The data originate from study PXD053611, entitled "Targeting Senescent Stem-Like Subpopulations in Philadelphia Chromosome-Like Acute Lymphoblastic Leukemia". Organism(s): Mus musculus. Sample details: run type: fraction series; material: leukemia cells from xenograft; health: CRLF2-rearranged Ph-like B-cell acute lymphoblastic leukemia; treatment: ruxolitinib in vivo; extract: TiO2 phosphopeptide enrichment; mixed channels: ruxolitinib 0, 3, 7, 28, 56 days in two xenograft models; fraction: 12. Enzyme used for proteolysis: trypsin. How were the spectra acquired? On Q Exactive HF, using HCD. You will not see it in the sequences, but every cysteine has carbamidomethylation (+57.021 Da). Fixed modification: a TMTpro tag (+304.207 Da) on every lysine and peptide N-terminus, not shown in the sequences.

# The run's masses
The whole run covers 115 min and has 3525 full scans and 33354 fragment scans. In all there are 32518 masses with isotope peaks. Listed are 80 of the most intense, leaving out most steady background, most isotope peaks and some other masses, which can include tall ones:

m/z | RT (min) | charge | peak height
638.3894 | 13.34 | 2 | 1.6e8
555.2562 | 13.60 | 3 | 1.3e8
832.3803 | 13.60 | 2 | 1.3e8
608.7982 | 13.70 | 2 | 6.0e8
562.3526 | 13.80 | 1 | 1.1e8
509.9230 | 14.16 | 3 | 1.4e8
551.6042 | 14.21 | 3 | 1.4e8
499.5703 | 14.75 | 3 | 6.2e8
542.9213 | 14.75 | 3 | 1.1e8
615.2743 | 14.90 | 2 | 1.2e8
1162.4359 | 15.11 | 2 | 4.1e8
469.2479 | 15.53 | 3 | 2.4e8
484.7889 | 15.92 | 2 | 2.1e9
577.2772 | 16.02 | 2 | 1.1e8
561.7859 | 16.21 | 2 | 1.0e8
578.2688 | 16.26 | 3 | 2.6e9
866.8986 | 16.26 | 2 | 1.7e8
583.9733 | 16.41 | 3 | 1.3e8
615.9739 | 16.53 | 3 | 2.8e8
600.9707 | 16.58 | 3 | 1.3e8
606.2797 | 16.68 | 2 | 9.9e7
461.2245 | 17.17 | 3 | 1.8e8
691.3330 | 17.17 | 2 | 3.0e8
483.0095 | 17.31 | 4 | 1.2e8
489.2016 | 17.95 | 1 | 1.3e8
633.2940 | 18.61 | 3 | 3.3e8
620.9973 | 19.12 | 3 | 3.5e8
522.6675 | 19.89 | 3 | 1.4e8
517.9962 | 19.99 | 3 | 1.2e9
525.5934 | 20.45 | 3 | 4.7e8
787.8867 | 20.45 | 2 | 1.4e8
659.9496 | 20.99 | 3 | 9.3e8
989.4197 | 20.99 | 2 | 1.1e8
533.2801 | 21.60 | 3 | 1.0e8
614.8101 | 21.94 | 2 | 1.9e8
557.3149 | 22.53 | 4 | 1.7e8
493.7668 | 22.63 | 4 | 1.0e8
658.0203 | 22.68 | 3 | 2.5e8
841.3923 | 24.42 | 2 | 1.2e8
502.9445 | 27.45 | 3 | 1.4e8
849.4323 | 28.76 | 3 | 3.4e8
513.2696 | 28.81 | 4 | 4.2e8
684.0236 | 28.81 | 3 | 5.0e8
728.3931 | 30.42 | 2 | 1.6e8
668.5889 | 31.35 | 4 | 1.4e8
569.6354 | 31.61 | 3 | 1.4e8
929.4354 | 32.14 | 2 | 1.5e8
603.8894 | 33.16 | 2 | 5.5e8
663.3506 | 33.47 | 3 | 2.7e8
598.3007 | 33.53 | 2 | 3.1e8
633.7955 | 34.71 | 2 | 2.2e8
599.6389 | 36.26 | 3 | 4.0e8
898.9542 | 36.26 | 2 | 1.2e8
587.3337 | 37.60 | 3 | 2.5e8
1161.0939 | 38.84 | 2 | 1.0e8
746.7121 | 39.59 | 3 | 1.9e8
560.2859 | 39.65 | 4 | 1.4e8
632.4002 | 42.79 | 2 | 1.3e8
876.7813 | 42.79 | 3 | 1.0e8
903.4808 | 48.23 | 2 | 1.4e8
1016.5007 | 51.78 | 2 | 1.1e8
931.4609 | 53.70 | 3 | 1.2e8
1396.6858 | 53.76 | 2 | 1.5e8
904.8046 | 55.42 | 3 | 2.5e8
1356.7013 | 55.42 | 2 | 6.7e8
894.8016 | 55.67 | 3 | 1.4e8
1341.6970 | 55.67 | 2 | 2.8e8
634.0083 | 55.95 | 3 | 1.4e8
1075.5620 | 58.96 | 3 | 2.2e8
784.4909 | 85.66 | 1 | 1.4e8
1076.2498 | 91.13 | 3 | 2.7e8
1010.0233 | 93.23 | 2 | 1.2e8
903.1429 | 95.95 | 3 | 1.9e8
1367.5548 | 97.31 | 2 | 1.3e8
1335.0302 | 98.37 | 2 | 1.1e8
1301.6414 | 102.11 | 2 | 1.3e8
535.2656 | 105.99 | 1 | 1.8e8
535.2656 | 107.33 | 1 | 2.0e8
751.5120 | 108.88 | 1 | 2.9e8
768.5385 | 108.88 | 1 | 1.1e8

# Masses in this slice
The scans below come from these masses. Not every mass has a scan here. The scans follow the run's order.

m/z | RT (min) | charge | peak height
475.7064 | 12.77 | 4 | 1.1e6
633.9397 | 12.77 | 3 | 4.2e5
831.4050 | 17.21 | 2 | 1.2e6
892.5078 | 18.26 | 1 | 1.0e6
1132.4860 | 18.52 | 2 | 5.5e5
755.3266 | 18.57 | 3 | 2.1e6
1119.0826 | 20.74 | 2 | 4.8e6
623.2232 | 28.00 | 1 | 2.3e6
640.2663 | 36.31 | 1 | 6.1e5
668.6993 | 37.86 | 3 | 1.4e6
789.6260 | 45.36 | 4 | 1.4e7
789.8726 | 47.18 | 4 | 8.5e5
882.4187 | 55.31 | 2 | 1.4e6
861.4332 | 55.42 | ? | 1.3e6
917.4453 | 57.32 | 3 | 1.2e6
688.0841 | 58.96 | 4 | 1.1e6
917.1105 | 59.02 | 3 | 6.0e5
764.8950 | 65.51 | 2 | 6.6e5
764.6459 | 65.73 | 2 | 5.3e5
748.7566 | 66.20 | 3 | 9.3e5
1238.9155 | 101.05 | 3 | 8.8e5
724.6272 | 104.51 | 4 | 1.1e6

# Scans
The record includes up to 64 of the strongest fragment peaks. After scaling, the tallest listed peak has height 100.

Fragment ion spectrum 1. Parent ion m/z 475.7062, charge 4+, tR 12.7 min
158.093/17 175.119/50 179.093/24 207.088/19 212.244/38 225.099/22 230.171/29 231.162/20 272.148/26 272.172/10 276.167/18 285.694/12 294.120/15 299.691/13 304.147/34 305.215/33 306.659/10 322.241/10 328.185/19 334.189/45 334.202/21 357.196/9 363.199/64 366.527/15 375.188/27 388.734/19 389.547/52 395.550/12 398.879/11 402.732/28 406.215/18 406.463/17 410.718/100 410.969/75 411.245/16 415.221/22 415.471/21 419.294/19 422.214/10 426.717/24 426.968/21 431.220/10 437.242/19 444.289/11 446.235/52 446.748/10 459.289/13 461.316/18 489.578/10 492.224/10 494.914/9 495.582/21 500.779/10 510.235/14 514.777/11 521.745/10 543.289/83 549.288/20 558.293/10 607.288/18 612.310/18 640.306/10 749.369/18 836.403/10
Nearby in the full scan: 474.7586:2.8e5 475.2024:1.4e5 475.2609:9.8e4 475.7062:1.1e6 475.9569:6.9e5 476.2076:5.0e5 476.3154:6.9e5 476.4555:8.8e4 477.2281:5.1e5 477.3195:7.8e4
Proposed peptide: RHS(+79.97)HSHS(+79.97)PM(+15.99)STR [95%]
Peak labels: 158.093 = y1-NH3; 175.119 = y1; 231.162 = b1²⁺; 272.148 = y5-CH4SO²⁺; 276.167 = y2; 299.691 = b2²⁺; 304.147 = y5²⁺; 305.215 = cleaved tag; 334.202 = b3-H3PO4²⁺; 363.199 = y3; 402.732 = b4-H3PO4²⁺; 446.235 = y4-CH4SO; 461.316 = b1; 492.224 = y4-H2O; 510.235 = y4; 514.777 = b6-H3PO4²⁺; 543.289 = y5-CH4SO; 607.288 = y5

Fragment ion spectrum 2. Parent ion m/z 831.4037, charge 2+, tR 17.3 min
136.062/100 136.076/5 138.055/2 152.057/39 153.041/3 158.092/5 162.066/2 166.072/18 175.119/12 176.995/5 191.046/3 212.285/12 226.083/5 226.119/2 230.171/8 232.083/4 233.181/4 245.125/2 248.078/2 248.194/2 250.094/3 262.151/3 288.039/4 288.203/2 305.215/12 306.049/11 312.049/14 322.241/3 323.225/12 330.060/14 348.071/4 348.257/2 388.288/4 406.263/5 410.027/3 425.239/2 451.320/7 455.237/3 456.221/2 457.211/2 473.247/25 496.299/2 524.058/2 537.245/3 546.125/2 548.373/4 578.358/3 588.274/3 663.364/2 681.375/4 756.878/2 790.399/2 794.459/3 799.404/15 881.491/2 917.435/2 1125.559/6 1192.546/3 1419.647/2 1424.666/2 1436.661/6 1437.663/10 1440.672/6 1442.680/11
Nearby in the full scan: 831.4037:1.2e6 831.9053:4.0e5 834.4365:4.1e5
Proposed peptide: TSSTLSEDQM(+15.99)SR [90%]
Peak labels: 158.092 = y1-NH3; 175.119 = y1; 245.125 = y2-NH3; 262.151 = y2; 305.215 = cleaved tag; 406.263 = b1; 473.247 = y4-CH4SO; 537.245 = y4; 588.274 = y5-CH4SO; 663.364 = b4-H2O; 681.375 = b4; 794.459 = b5; 799.404 = parent-CH4SO²⁺; 881.491 = b6; 917.435 = y8-CH4SO; 1125.559 = b8; 1192.546 = y11-CH4SO

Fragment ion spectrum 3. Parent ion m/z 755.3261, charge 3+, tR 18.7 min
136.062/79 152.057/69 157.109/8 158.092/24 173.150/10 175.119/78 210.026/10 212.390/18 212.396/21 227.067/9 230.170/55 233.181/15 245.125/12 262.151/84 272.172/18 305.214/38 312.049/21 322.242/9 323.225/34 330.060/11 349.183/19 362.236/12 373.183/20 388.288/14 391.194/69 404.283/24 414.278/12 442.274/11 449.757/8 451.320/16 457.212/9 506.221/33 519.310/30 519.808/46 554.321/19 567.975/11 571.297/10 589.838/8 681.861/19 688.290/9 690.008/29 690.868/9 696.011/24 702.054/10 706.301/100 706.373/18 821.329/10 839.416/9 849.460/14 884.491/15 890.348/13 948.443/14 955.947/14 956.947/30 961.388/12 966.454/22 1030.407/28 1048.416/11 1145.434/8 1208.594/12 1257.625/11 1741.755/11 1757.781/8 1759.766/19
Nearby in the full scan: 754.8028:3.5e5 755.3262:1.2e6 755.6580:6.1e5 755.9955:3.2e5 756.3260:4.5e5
Proposed peptide: GKEDS(+79.97)AS(+79.97)DAEDESR [99%]
Peak labels: 157.109 = y1-H2O; 158.092 = y1-NH3; 175.119 = y1; 245.125 = y2-NH3; 262.151 = y2; 305.214 = cleaved tag; 362.236 = b1; 373.183 = y3-H2O; 391.194 = y3; 506.221 = y4; 519.808 = b4²⁺; 554.321 = b5-H3PO4²⁺; 589.838 = b6-H3PO4²⁺; 688.290 = y6-H2O; 706.301 = y6; 821.329 = y7; 890.348 = y8-H3PO4; 961.388 = y9-H3PO4

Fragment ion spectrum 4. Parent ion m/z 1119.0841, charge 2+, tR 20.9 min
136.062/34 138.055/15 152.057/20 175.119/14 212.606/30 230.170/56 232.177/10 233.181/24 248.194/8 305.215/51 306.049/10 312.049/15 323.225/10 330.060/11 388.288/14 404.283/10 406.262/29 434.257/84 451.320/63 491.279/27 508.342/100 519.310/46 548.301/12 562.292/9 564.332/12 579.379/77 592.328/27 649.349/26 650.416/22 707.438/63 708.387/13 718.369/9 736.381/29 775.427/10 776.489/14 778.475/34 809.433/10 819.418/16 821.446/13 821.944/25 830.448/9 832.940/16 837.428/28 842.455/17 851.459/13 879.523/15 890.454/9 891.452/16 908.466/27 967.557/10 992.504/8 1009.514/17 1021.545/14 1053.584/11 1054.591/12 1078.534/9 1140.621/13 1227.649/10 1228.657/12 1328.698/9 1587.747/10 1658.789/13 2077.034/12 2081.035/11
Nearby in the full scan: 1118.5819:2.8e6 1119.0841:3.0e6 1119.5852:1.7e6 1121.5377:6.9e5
Proposed peptide: no peptide assigned

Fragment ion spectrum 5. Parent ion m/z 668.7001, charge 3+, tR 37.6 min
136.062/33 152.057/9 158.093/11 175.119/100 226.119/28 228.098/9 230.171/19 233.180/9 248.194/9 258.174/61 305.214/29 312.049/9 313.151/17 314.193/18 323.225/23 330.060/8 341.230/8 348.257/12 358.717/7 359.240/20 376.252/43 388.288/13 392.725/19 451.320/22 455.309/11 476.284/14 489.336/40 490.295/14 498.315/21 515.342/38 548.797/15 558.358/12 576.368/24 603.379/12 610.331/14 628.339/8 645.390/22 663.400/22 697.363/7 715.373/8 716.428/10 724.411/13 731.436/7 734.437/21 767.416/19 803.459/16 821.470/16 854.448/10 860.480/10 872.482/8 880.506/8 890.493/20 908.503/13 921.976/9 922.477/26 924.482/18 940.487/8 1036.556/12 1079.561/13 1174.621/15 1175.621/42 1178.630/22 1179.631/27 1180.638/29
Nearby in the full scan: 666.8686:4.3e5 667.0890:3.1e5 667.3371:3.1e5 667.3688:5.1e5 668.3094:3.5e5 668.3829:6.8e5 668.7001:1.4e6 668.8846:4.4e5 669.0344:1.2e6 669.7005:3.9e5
Proposed peptide: AISSASSPQSPGDALRR [99%]
Peak labels: 158.093 = y1-NH3; 175.119 = y1; 226.119 = int(PQ); 258.174 = y4²⁺; 305.214 = cleaved tag; 313.151 = int(SPQ); 314.193 = y2-NH3; 341.230 = int(ALR); 348.257 = a1; 376.252 = b1; 392.725 = y7²⁺; 489.336 = b2; 498.315 = y4-NH3; 515.342 = y4; 548.797 = y10²⁺; 558.358 = b3-H2O; 576.368 = b3; 610.331 = int(PGDALR); 645.390 = b4-H2O; 663.400 = b4; 716.428 = b5-H2O; 734.437 = b5; 767.416 = y7-NH3; 803.459 = b6-H2O; 821.470 = b6; 854.448 = y8-NH3; 880.506 = a7; 890.493 = b7-H2O; 908.503 = b7; 1079.561 = y10-NH3

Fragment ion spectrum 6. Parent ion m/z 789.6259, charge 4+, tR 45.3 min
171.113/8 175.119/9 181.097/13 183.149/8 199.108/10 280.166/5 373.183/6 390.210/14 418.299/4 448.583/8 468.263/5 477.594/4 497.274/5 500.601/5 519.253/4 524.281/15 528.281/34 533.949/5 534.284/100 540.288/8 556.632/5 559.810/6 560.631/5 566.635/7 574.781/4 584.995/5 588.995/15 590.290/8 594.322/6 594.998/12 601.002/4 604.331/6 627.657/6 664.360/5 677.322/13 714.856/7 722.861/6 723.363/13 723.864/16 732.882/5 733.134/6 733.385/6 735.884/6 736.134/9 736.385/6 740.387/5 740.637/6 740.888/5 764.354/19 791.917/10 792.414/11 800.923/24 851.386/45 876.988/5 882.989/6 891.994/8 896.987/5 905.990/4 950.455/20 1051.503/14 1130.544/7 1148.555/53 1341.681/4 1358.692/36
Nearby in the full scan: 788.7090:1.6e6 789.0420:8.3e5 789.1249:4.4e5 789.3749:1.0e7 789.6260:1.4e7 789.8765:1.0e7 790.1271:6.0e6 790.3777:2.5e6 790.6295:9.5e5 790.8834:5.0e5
Proposed peptide: LREQGTES(+79.97)RSST(+79.97)PLPTVSSSAENTR with an M+1 precursor [35%]; LREQGTES(+79.97)RSS(+79.97)TPLPTVSSSAENTR with an M+1 precursor [15%]; LREQGTESRS(+79.97)ST(+79.97)PLPTVSSSAENTR with an M+1 precursor [10%]; LREQGTES(+79.97)RS(+79.97)STPLPTVSSSAENTR with an M+1 precursor [10%]
The fragments leave the site open.
Peak labels, assuming the first: 175.119 = y1; 373.183 = y3-NH3; 390.210 = y3; 418.299 = b1; 519.253 = y4; 559.810 = b7²⁺; 574.781 = y11²⁺; 590.290 = y5; 594.322 = b8-H3PO4²⁺; 677.322 = y6; 764.354 = y7; 851.386 = y8; 950.455 = y9; 1051.503 = y10; 1130.544 = y11-H2O; 1148.555 = y11; 1358.692 = y13

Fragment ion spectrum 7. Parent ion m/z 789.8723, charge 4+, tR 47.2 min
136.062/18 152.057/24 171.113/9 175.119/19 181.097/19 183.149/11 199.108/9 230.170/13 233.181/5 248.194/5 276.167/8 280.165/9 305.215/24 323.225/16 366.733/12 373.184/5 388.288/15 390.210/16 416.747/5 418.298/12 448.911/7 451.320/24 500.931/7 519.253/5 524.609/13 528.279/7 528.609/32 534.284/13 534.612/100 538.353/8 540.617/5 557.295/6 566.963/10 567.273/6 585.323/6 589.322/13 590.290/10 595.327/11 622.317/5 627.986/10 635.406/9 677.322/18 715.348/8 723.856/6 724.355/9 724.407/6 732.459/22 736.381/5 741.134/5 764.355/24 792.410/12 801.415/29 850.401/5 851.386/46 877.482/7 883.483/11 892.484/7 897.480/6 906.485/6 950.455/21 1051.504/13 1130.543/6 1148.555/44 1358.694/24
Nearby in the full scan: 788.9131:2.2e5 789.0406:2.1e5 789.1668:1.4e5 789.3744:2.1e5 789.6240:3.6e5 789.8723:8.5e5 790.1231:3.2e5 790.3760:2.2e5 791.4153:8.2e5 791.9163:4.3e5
Proposed peptide: LREQ(+0.98)GT(+79.97)ES(+79.97)RSSTPLPTVSSSAENTR with an M+1 precursor [80%]
Peak labels: 175.119 = y1; 276.167 = y2; 305.215 = cleaved tag; 373.184 = y3-NH3; 390.210 = y3; 416.747 = b4²⁺; 418.298 = b1; 519.253 = y4; 590.290 = y5; 622.317 = y12-H2O²⁺; 677.322 = y6; 764.355 = y7; 850.401 = b12-H3PO4²⁺; 851.386 = y8; 950.455 = y9; 1051.504 = y10; 1130.543 = y11-H2O; 1148.555 = y11; 1358.694 = y13

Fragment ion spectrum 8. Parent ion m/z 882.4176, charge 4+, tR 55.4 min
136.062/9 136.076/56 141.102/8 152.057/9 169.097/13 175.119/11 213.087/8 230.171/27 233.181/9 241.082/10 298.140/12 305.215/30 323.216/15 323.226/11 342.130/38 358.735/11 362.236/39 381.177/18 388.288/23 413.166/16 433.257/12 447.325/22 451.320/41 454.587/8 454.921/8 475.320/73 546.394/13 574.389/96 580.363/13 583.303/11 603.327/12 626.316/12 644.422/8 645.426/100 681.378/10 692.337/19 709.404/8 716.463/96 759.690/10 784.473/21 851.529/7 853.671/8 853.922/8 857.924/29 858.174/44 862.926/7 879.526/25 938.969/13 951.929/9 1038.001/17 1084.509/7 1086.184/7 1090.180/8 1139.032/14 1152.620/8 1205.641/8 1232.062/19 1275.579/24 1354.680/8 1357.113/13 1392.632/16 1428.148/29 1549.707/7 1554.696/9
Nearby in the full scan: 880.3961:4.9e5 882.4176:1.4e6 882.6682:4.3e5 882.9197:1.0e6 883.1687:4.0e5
Proposed peptide: GLVAAYSGESDS(+79.97)EEEQERGGPEREEK [98%]
Peak labels: 136.076 = imm Y; 305.215 = cleaved tag; 362.236 = b1; 433.257 = y4²⁺; 447.325 = a2; 451.320 = y1; 454.587 = y9³⁺; 454.921 = y9³⁺ 13C; 475.320 = b2; 546.394 = a3; 574.389 = b3; 580.363 = y2; 583.303 = y12³⁺; 603.327 = y8²⁺; 626.316 = y13³⁺; 645.426 = b4; 681.378 = y9²⁺; 709.404 = y3; 716.463 = b5; 851.529 = a6; 857.924 = parent-H3PO4⁴⁺; 858.174 = parent-H3PO4⁴⁺ 13C; 879.526 = b6; 938.969 = y13²⁺; 1038.001 = y15-H3PO4²⁺; 1139.032 = y17-H3PO4²⁺; 1152.620 = b9; 1205.641 = y8; 1232.062 = y19-H3PO4²⁺; 1275.579 = y20-H3PO4²⁺; 1354.680 = b11; 1357.113 = y21-H3PO4²⁺; 1392.632 = y22-H3PO4²⁺; 1428.148 = y23-H3PO4²⁺

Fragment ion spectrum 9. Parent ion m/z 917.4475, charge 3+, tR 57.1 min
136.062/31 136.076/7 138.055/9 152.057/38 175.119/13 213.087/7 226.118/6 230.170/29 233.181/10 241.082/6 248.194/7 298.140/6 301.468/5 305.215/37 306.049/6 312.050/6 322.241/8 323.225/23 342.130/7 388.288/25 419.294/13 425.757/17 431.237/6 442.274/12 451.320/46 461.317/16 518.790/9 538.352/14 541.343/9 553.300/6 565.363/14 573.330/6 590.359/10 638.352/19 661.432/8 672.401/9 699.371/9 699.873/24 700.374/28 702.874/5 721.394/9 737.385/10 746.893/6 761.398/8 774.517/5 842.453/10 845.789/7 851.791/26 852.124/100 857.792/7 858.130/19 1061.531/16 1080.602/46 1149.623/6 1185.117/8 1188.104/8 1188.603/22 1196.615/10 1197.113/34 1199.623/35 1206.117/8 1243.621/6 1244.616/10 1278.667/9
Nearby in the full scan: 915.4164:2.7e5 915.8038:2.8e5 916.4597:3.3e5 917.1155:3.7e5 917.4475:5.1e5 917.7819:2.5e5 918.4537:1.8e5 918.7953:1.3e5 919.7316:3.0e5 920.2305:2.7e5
Proposed peptide: REVLYDS(+79.97)EGLS(+79.97)ADERGGK with an M+1 precursor [95%]
Peak labels: 136.076 = imm Y; 305.215 = cleaved tag; 425.757 = y5²⁺; 451.320 = y1; 461.317 = b1; 518.790 = y7²⁺; 553.300 = y8-H3PO4²⁺; 565.363 = y3; 573.330 = b2-NH3; 590.359 = b2; 638.352 = y10-H3PO4²⁺; 661.432 = a3; 672.401 = b3-NH3; 702.874 = y11-H3PO4²⁺; 1080.602 = b6; 1149.623 = b7-H3PO4; 1278.667 = b8-H3PO4

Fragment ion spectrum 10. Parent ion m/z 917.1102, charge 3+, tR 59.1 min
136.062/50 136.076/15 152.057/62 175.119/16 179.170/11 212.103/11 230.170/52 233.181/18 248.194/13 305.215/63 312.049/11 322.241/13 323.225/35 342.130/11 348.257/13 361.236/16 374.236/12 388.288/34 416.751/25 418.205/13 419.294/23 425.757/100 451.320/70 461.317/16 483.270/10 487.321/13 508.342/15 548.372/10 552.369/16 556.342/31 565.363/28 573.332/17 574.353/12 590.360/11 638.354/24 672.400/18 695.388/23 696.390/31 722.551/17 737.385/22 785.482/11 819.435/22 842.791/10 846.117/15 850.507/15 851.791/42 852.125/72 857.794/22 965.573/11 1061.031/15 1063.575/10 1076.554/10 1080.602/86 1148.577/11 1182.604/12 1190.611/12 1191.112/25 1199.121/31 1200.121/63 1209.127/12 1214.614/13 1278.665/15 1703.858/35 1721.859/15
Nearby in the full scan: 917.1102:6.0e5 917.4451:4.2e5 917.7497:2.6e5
Proposed peptide: REVLYDS(+79.97)EGLS(+79.97)ADERGGK [99%]
Peak labels: 136.076 = imm Y; 305.215 = cleaved tag; 361.236 = y4²⁺; 416.751 = y5-H2O²⁺; 425.757 = y5²⁺; 451.320 = y1; 461.317 = b1; 483.270 = y6²⁺; 508.342 = y2; 565.363 = y3; 573.332 = b2-NH3; 590.360 = b2; 638.354 = y10-H3PO4²⁺; 672.400 = b3-NH3; 785.482 = b4-NH3; 850.507 = y5; 965.573 = b5; 1063.575 = b6-NH3; 1080.602 = b6; 1278.665 = b8-H3PO4

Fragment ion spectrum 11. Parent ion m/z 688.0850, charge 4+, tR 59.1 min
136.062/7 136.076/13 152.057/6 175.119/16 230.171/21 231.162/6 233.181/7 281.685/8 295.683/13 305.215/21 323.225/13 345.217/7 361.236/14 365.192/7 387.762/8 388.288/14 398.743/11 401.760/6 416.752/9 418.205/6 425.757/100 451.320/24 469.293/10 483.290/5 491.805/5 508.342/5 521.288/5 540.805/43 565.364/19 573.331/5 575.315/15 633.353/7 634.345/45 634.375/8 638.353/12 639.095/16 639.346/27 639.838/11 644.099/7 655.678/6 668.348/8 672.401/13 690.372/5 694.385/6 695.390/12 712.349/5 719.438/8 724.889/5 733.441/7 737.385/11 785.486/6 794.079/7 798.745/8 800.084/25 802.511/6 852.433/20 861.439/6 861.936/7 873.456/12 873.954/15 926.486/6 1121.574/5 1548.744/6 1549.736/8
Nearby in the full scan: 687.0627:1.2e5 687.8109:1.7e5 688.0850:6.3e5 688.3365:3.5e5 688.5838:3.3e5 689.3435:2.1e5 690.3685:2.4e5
The same neutral mass as scan 10, at another charge and at about the same time. Shared peaks include that scan's y1, y2, y3, y4²⁺ and y5²⁺.
Proposed peptide: REVLYDS(+79.97)EGLS(+79.97)ADERGGK [99%]
Peak labels: 136.076 = imm Y; 231.162 = b1²⁺; 295.683 = b2²⁺; 305.215 = cleaved tag; 345.217 = b3²⁺; 361.236 = y4²⁺; 401.760 = b4²⁺; 416.752 = y5-H2O²⁺; 425.757 = y5²⁺; 451.320 = y1; 483.290 = b5²⁺; 508.342 = y2; 540.805 = b6²⁺; 565.364 = y3; 573.331 = b2-NH3; 575.315 = b7-H3PO4²⁺; 638.353 = y10-H3PO4²⁺; 639.838 = b8-H3PO4²⁺; 668.348 = b9-H3PO4²⁺; 672.401 = b3-NH3; 724.889 = b10-H3PO4²⁺; 785.486 = b4-NH3; 802.511 = b4

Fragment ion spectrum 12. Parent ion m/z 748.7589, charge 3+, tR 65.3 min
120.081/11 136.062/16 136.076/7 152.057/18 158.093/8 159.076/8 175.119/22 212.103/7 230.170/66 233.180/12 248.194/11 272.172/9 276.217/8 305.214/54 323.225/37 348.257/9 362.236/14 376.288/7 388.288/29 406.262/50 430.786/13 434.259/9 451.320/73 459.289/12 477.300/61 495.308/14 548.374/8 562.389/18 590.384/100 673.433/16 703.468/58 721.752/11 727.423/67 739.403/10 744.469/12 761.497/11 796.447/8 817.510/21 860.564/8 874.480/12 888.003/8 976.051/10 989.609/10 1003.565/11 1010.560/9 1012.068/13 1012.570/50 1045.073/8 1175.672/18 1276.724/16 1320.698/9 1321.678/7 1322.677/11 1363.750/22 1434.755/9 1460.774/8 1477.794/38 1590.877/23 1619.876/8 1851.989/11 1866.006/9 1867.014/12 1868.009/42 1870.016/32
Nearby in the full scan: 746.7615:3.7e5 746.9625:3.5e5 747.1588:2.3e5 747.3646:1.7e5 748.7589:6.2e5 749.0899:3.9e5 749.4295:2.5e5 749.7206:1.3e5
Proposed peptide: TALINSTGEEVAM(+15.99)RK [99%]
Peak labels: 305.214 = cleaved tag; 406.262 = b1; 451.320 = y1; 459.289 = b2-H2O; 477.300 = b2; 562.389 = a3; 590.384 = b3; 703.468 = b4; 727.423 = parent-CH4SO³⁺; 761.497 = y4-CH4SO; 817.510 = b5; 860.564 = y5-CH4SO; 989.609 = y6-CH4SO; 1175.672 = y8-CH4SO; 1276.724 = y9-CH4SO; 1320.698 = b10; 1363.750 = y10-CH4SO; 1477.794 = y11-CH4SO; 1590.877 = y12-CH4SO

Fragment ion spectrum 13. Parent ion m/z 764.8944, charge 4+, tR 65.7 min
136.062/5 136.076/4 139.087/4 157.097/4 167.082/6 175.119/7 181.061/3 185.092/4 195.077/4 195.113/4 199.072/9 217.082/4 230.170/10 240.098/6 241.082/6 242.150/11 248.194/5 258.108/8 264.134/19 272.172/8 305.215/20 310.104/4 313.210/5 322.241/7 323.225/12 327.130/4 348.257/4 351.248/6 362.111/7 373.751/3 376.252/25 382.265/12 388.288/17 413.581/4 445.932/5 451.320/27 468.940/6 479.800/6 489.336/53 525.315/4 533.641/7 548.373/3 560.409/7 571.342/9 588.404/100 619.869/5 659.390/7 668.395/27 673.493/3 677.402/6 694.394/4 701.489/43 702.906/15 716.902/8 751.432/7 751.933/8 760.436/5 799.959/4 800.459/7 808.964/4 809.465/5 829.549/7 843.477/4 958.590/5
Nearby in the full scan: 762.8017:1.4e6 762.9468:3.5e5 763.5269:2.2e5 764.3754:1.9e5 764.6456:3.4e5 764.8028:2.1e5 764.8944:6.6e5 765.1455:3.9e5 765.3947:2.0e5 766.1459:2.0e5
Proposed peptide: ALVIQESES(+79.97)PPSPPPS(+79.97)PDRRK with an M+1 precursor [70%]; ALVIQES(+79.97)ESPPSPPPS(+79.97)PDRRK with an M+1 precursor [25%]
The fragments leave the site open.
Peak labels, assuming the first: 157.097 = int(PS-CO); 167.082 = int(PS-H2O); 185.092 = int(PS); 195.113 = int(PP); 199.072 = int(ES-H2O); 217.082 = int(ES); 240.098 = int(QE-H2O); 242.150 = int(IQ); 258.108 = int(QE); 305.215 = cleaved tag; 313.210 = int(RR); 348.257 = a1; 362.111 = int(S(+79.97)PP); 373.751 = y3-NH3²⁺; 376.252 = b1; 382.265 = y3²⁺; 451.320 = y1; 489.336 = b2; 560.409 = a3; 571.342 = y7-H3PO4²⁺; 588.404 = b3; 619.869 = y8-H3PO4²⁺; 668.395 = y9-H3PO4²⁺; 673.493 = a4; 701.489 = b4; 760.436 = y11-H3PO4²⁺; 808.964 = y12-H3PO4²⁺; 809.465 = y12-H3PO4²⁺ 13C; 829.549 = b5; 958.590 = b6

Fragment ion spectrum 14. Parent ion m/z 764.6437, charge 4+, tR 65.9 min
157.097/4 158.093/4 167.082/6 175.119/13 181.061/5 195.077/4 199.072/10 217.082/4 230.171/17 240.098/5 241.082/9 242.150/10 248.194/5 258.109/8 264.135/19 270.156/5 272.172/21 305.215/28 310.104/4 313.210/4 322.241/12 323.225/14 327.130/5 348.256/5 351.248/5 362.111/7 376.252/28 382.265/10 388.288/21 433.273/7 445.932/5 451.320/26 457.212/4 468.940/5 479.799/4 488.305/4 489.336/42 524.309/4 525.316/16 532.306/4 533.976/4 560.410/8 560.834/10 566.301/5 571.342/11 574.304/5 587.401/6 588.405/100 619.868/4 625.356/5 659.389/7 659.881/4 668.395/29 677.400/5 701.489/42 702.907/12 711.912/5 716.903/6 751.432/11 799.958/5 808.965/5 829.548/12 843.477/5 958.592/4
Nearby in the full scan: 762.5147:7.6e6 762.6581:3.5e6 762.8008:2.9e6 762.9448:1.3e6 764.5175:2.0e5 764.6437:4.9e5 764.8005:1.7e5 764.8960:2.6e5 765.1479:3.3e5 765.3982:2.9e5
Proposed peptide: ALVIQESES(+79.97)PPSPPPS(+79.97)PDRRK [75%]; ALVIQES(+79.97)ESPPSPPPS(+79.97)PDRRK [20%]
The fragments leave the site open.
Peak labels, assuming the first: 199.072 = int(ES-H2O); 217.082 = int(ES); 240.098 = int(QE-H2O); 242.150 = int(IQ); 258.109 = int(QE); 305.215 = cleaved tag; 313.210 = int(RR); 348.256 = a1; 362.111 = int(S(+79.97)PP); 376.252 = b1; 382.265 = y3²⁺; 451.320 = y1; 488.305 = y5²⁺; 489.336 = b2; 560.410 = a3; 571.342 = y7-H3PO4²⁺; 588.405 = b3; 619.868 = y8-H3PO4²⁺; 668.395 = y9-H3PO4²⁺; 701.489 = b4; 711.912 = y10-H3PO4²⁺; 808.965 = y12-H3PO4²⁺; 829.548 = b5; 958.592 = b6

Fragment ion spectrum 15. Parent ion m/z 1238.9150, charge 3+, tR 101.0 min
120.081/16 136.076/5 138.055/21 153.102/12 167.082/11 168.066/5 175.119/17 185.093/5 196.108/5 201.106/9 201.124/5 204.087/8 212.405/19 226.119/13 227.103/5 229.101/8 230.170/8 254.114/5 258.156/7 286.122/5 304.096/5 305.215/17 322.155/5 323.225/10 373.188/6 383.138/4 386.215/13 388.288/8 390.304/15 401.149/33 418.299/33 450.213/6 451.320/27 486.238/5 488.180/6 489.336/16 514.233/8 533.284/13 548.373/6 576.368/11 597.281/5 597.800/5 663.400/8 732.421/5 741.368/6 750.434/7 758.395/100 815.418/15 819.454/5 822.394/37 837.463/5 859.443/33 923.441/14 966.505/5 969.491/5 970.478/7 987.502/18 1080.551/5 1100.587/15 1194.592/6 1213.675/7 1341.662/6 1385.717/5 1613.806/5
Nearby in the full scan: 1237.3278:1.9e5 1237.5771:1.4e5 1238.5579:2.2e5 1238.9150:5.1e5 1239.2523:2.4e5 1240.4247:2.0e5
Proposed peptide: IASSSSENNFLSGS(+79.97)PSSPMGDILQTPQFQM(+15.99)R with an M+1 precursor [40%]; IASSSSENNFLSGSPSS(+79.97)PMGDILQTPQFQM(+15.99)R with an M+1 precursor [30%]; IASSSSENNFLS(+79.97)GSPSSPMGDILQTPQFQM(+15.99)R with an M+1 precursor [15%]; IASSSSENNFLSGSPS(+79.97)SPMGDILQTPQFQM(+15.99)R with an M+1 precursor [10%]
The fragments leave the site open.
Peak labels, assuming the first: 120.081 = imm F; 175.119 = y1; 258.156 = y2-CH4SO; 286.122 = int(PMG); 304.096 = int(MGD); 305.215 = cleaved tag; 322.155 = y2; 373.188 = int(PQF); 386.215 = y3-CH4SO; 390.304 = a1; 401.149 = int(PMGD); 418.299 = b1; 450.213 = y3; 489.336 = b2; 514.233 = int(PMGDI); 533.284 = y4-CH4SO; 548.373 = a3; 576.368 = b3; 597.281 = y4; 663.400 = b4; 732.421 = b5-H2O; 750.434 = b5; 758.395 = y6-CH4SO; 819.454 = b6-H2O; 822.394 = y6; 837.463 = b6; 859.443 = y7-CH4SO; 923.441 = y7; 966.505 = b7; 987.502 = y8-CH4SO; 1080.551 = b8; 1100.587 = y9-CH4SO; 1194.592 = b9; 1213.675 = y10-CH4SO; 1341.662 = b10; 1385.717 = y12-CH4SO; 1613.806 = y14-CH4SO

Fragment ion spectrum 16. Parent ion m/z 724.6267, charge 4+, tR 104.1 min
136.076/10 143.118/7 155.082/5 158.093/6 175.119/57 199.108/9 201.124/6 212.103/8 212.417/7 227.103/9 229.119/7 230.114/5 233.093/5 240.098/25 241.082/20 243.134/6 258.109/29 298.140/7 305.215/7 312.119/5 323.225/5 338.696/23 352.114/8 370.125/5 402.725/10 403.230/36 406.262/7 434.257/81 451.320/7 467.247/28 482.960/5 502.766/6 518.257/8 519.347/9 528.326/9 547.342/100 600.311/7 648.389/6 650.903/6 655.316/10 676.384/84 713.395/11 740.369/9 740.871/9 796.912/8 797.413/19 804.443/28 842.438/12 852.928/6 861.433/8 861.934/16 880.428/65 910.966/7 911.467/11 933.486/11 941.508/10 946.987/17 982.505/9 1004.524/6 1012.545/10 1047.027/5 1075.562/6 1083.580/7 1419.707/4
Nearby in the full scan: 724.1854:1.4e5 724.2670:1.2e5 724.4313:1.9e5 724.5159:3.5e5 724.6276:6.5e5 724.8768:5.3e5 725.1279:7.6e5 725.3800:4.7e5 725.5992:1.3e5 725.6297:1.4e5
Proposed peptide: no reliable match

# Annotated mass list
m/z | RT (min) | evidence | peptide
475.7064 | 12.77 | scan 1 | RHS(+79.97)HSHS(+79.97)PM(+15.99)STR
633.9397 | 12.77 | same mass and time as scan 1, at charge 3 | RHS(+79.97)HSHS(+79.97)PM(+15.99)STR
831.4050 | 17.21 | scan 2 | TSSTLSEDQM(+15.99)SR
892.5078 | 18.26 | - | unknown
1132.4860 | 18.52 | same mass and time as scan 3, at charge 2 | GKEDS(+79.97)AS(+79.97)DAEDESR
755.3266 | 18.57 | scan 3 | GKEDS(+79.97)AS(+79.97)DAEDESR
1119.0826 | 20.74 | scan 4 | unknown
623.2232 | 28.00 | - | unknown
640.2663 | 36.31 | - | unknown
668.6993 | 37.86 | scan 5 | AISSASSPQSPGDALRR
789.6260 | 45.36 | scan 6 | LREQGTES(+79.97)RSST(+79.97)PLPTVSSSAENTR with an M+1 precursor (only a guess)
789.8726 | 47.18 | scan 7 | LREQ(+0.98)GT(+79.97)ES(+79.97)RSSTPLPTVSSSAENTR with an M+1 precursor (uncertain)
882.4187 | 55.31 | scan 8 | GLVAAYSGESDS(+79.97)EEEQERGGPEREEK
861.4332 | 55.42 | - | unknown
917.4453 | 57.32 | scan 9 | REVLYDS(+79.97)EGLS(+79.97)ADERGGK with an M+1 precursor
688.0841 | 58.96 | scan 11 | REVLYDS(+79.97)EGLS(+79.97)ADERGGK
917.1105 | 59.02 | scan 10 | REVLYDS(+79.97)EGLS(+79.97)ADERGGK
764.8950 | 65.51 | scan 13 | ALVIQESES(+79.97)PPSPPPS(+79.97)PDRRK with an M+1 precursor (site uncertain)
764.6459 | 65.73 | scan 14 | ALVIQESES(+79.97)PPSPPPS(+79.97)PDRRK (site uncertain)
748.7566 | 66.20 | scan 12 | TALINSTGEEVAM(+15.99)RK
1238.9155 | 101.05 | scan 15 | IASSSSENNFLSGS(+79.97)PSSPMGDILQTPQFQM(+15.99)R with an M+1 precursor (site uncertain)
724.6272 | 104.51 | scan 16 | unknown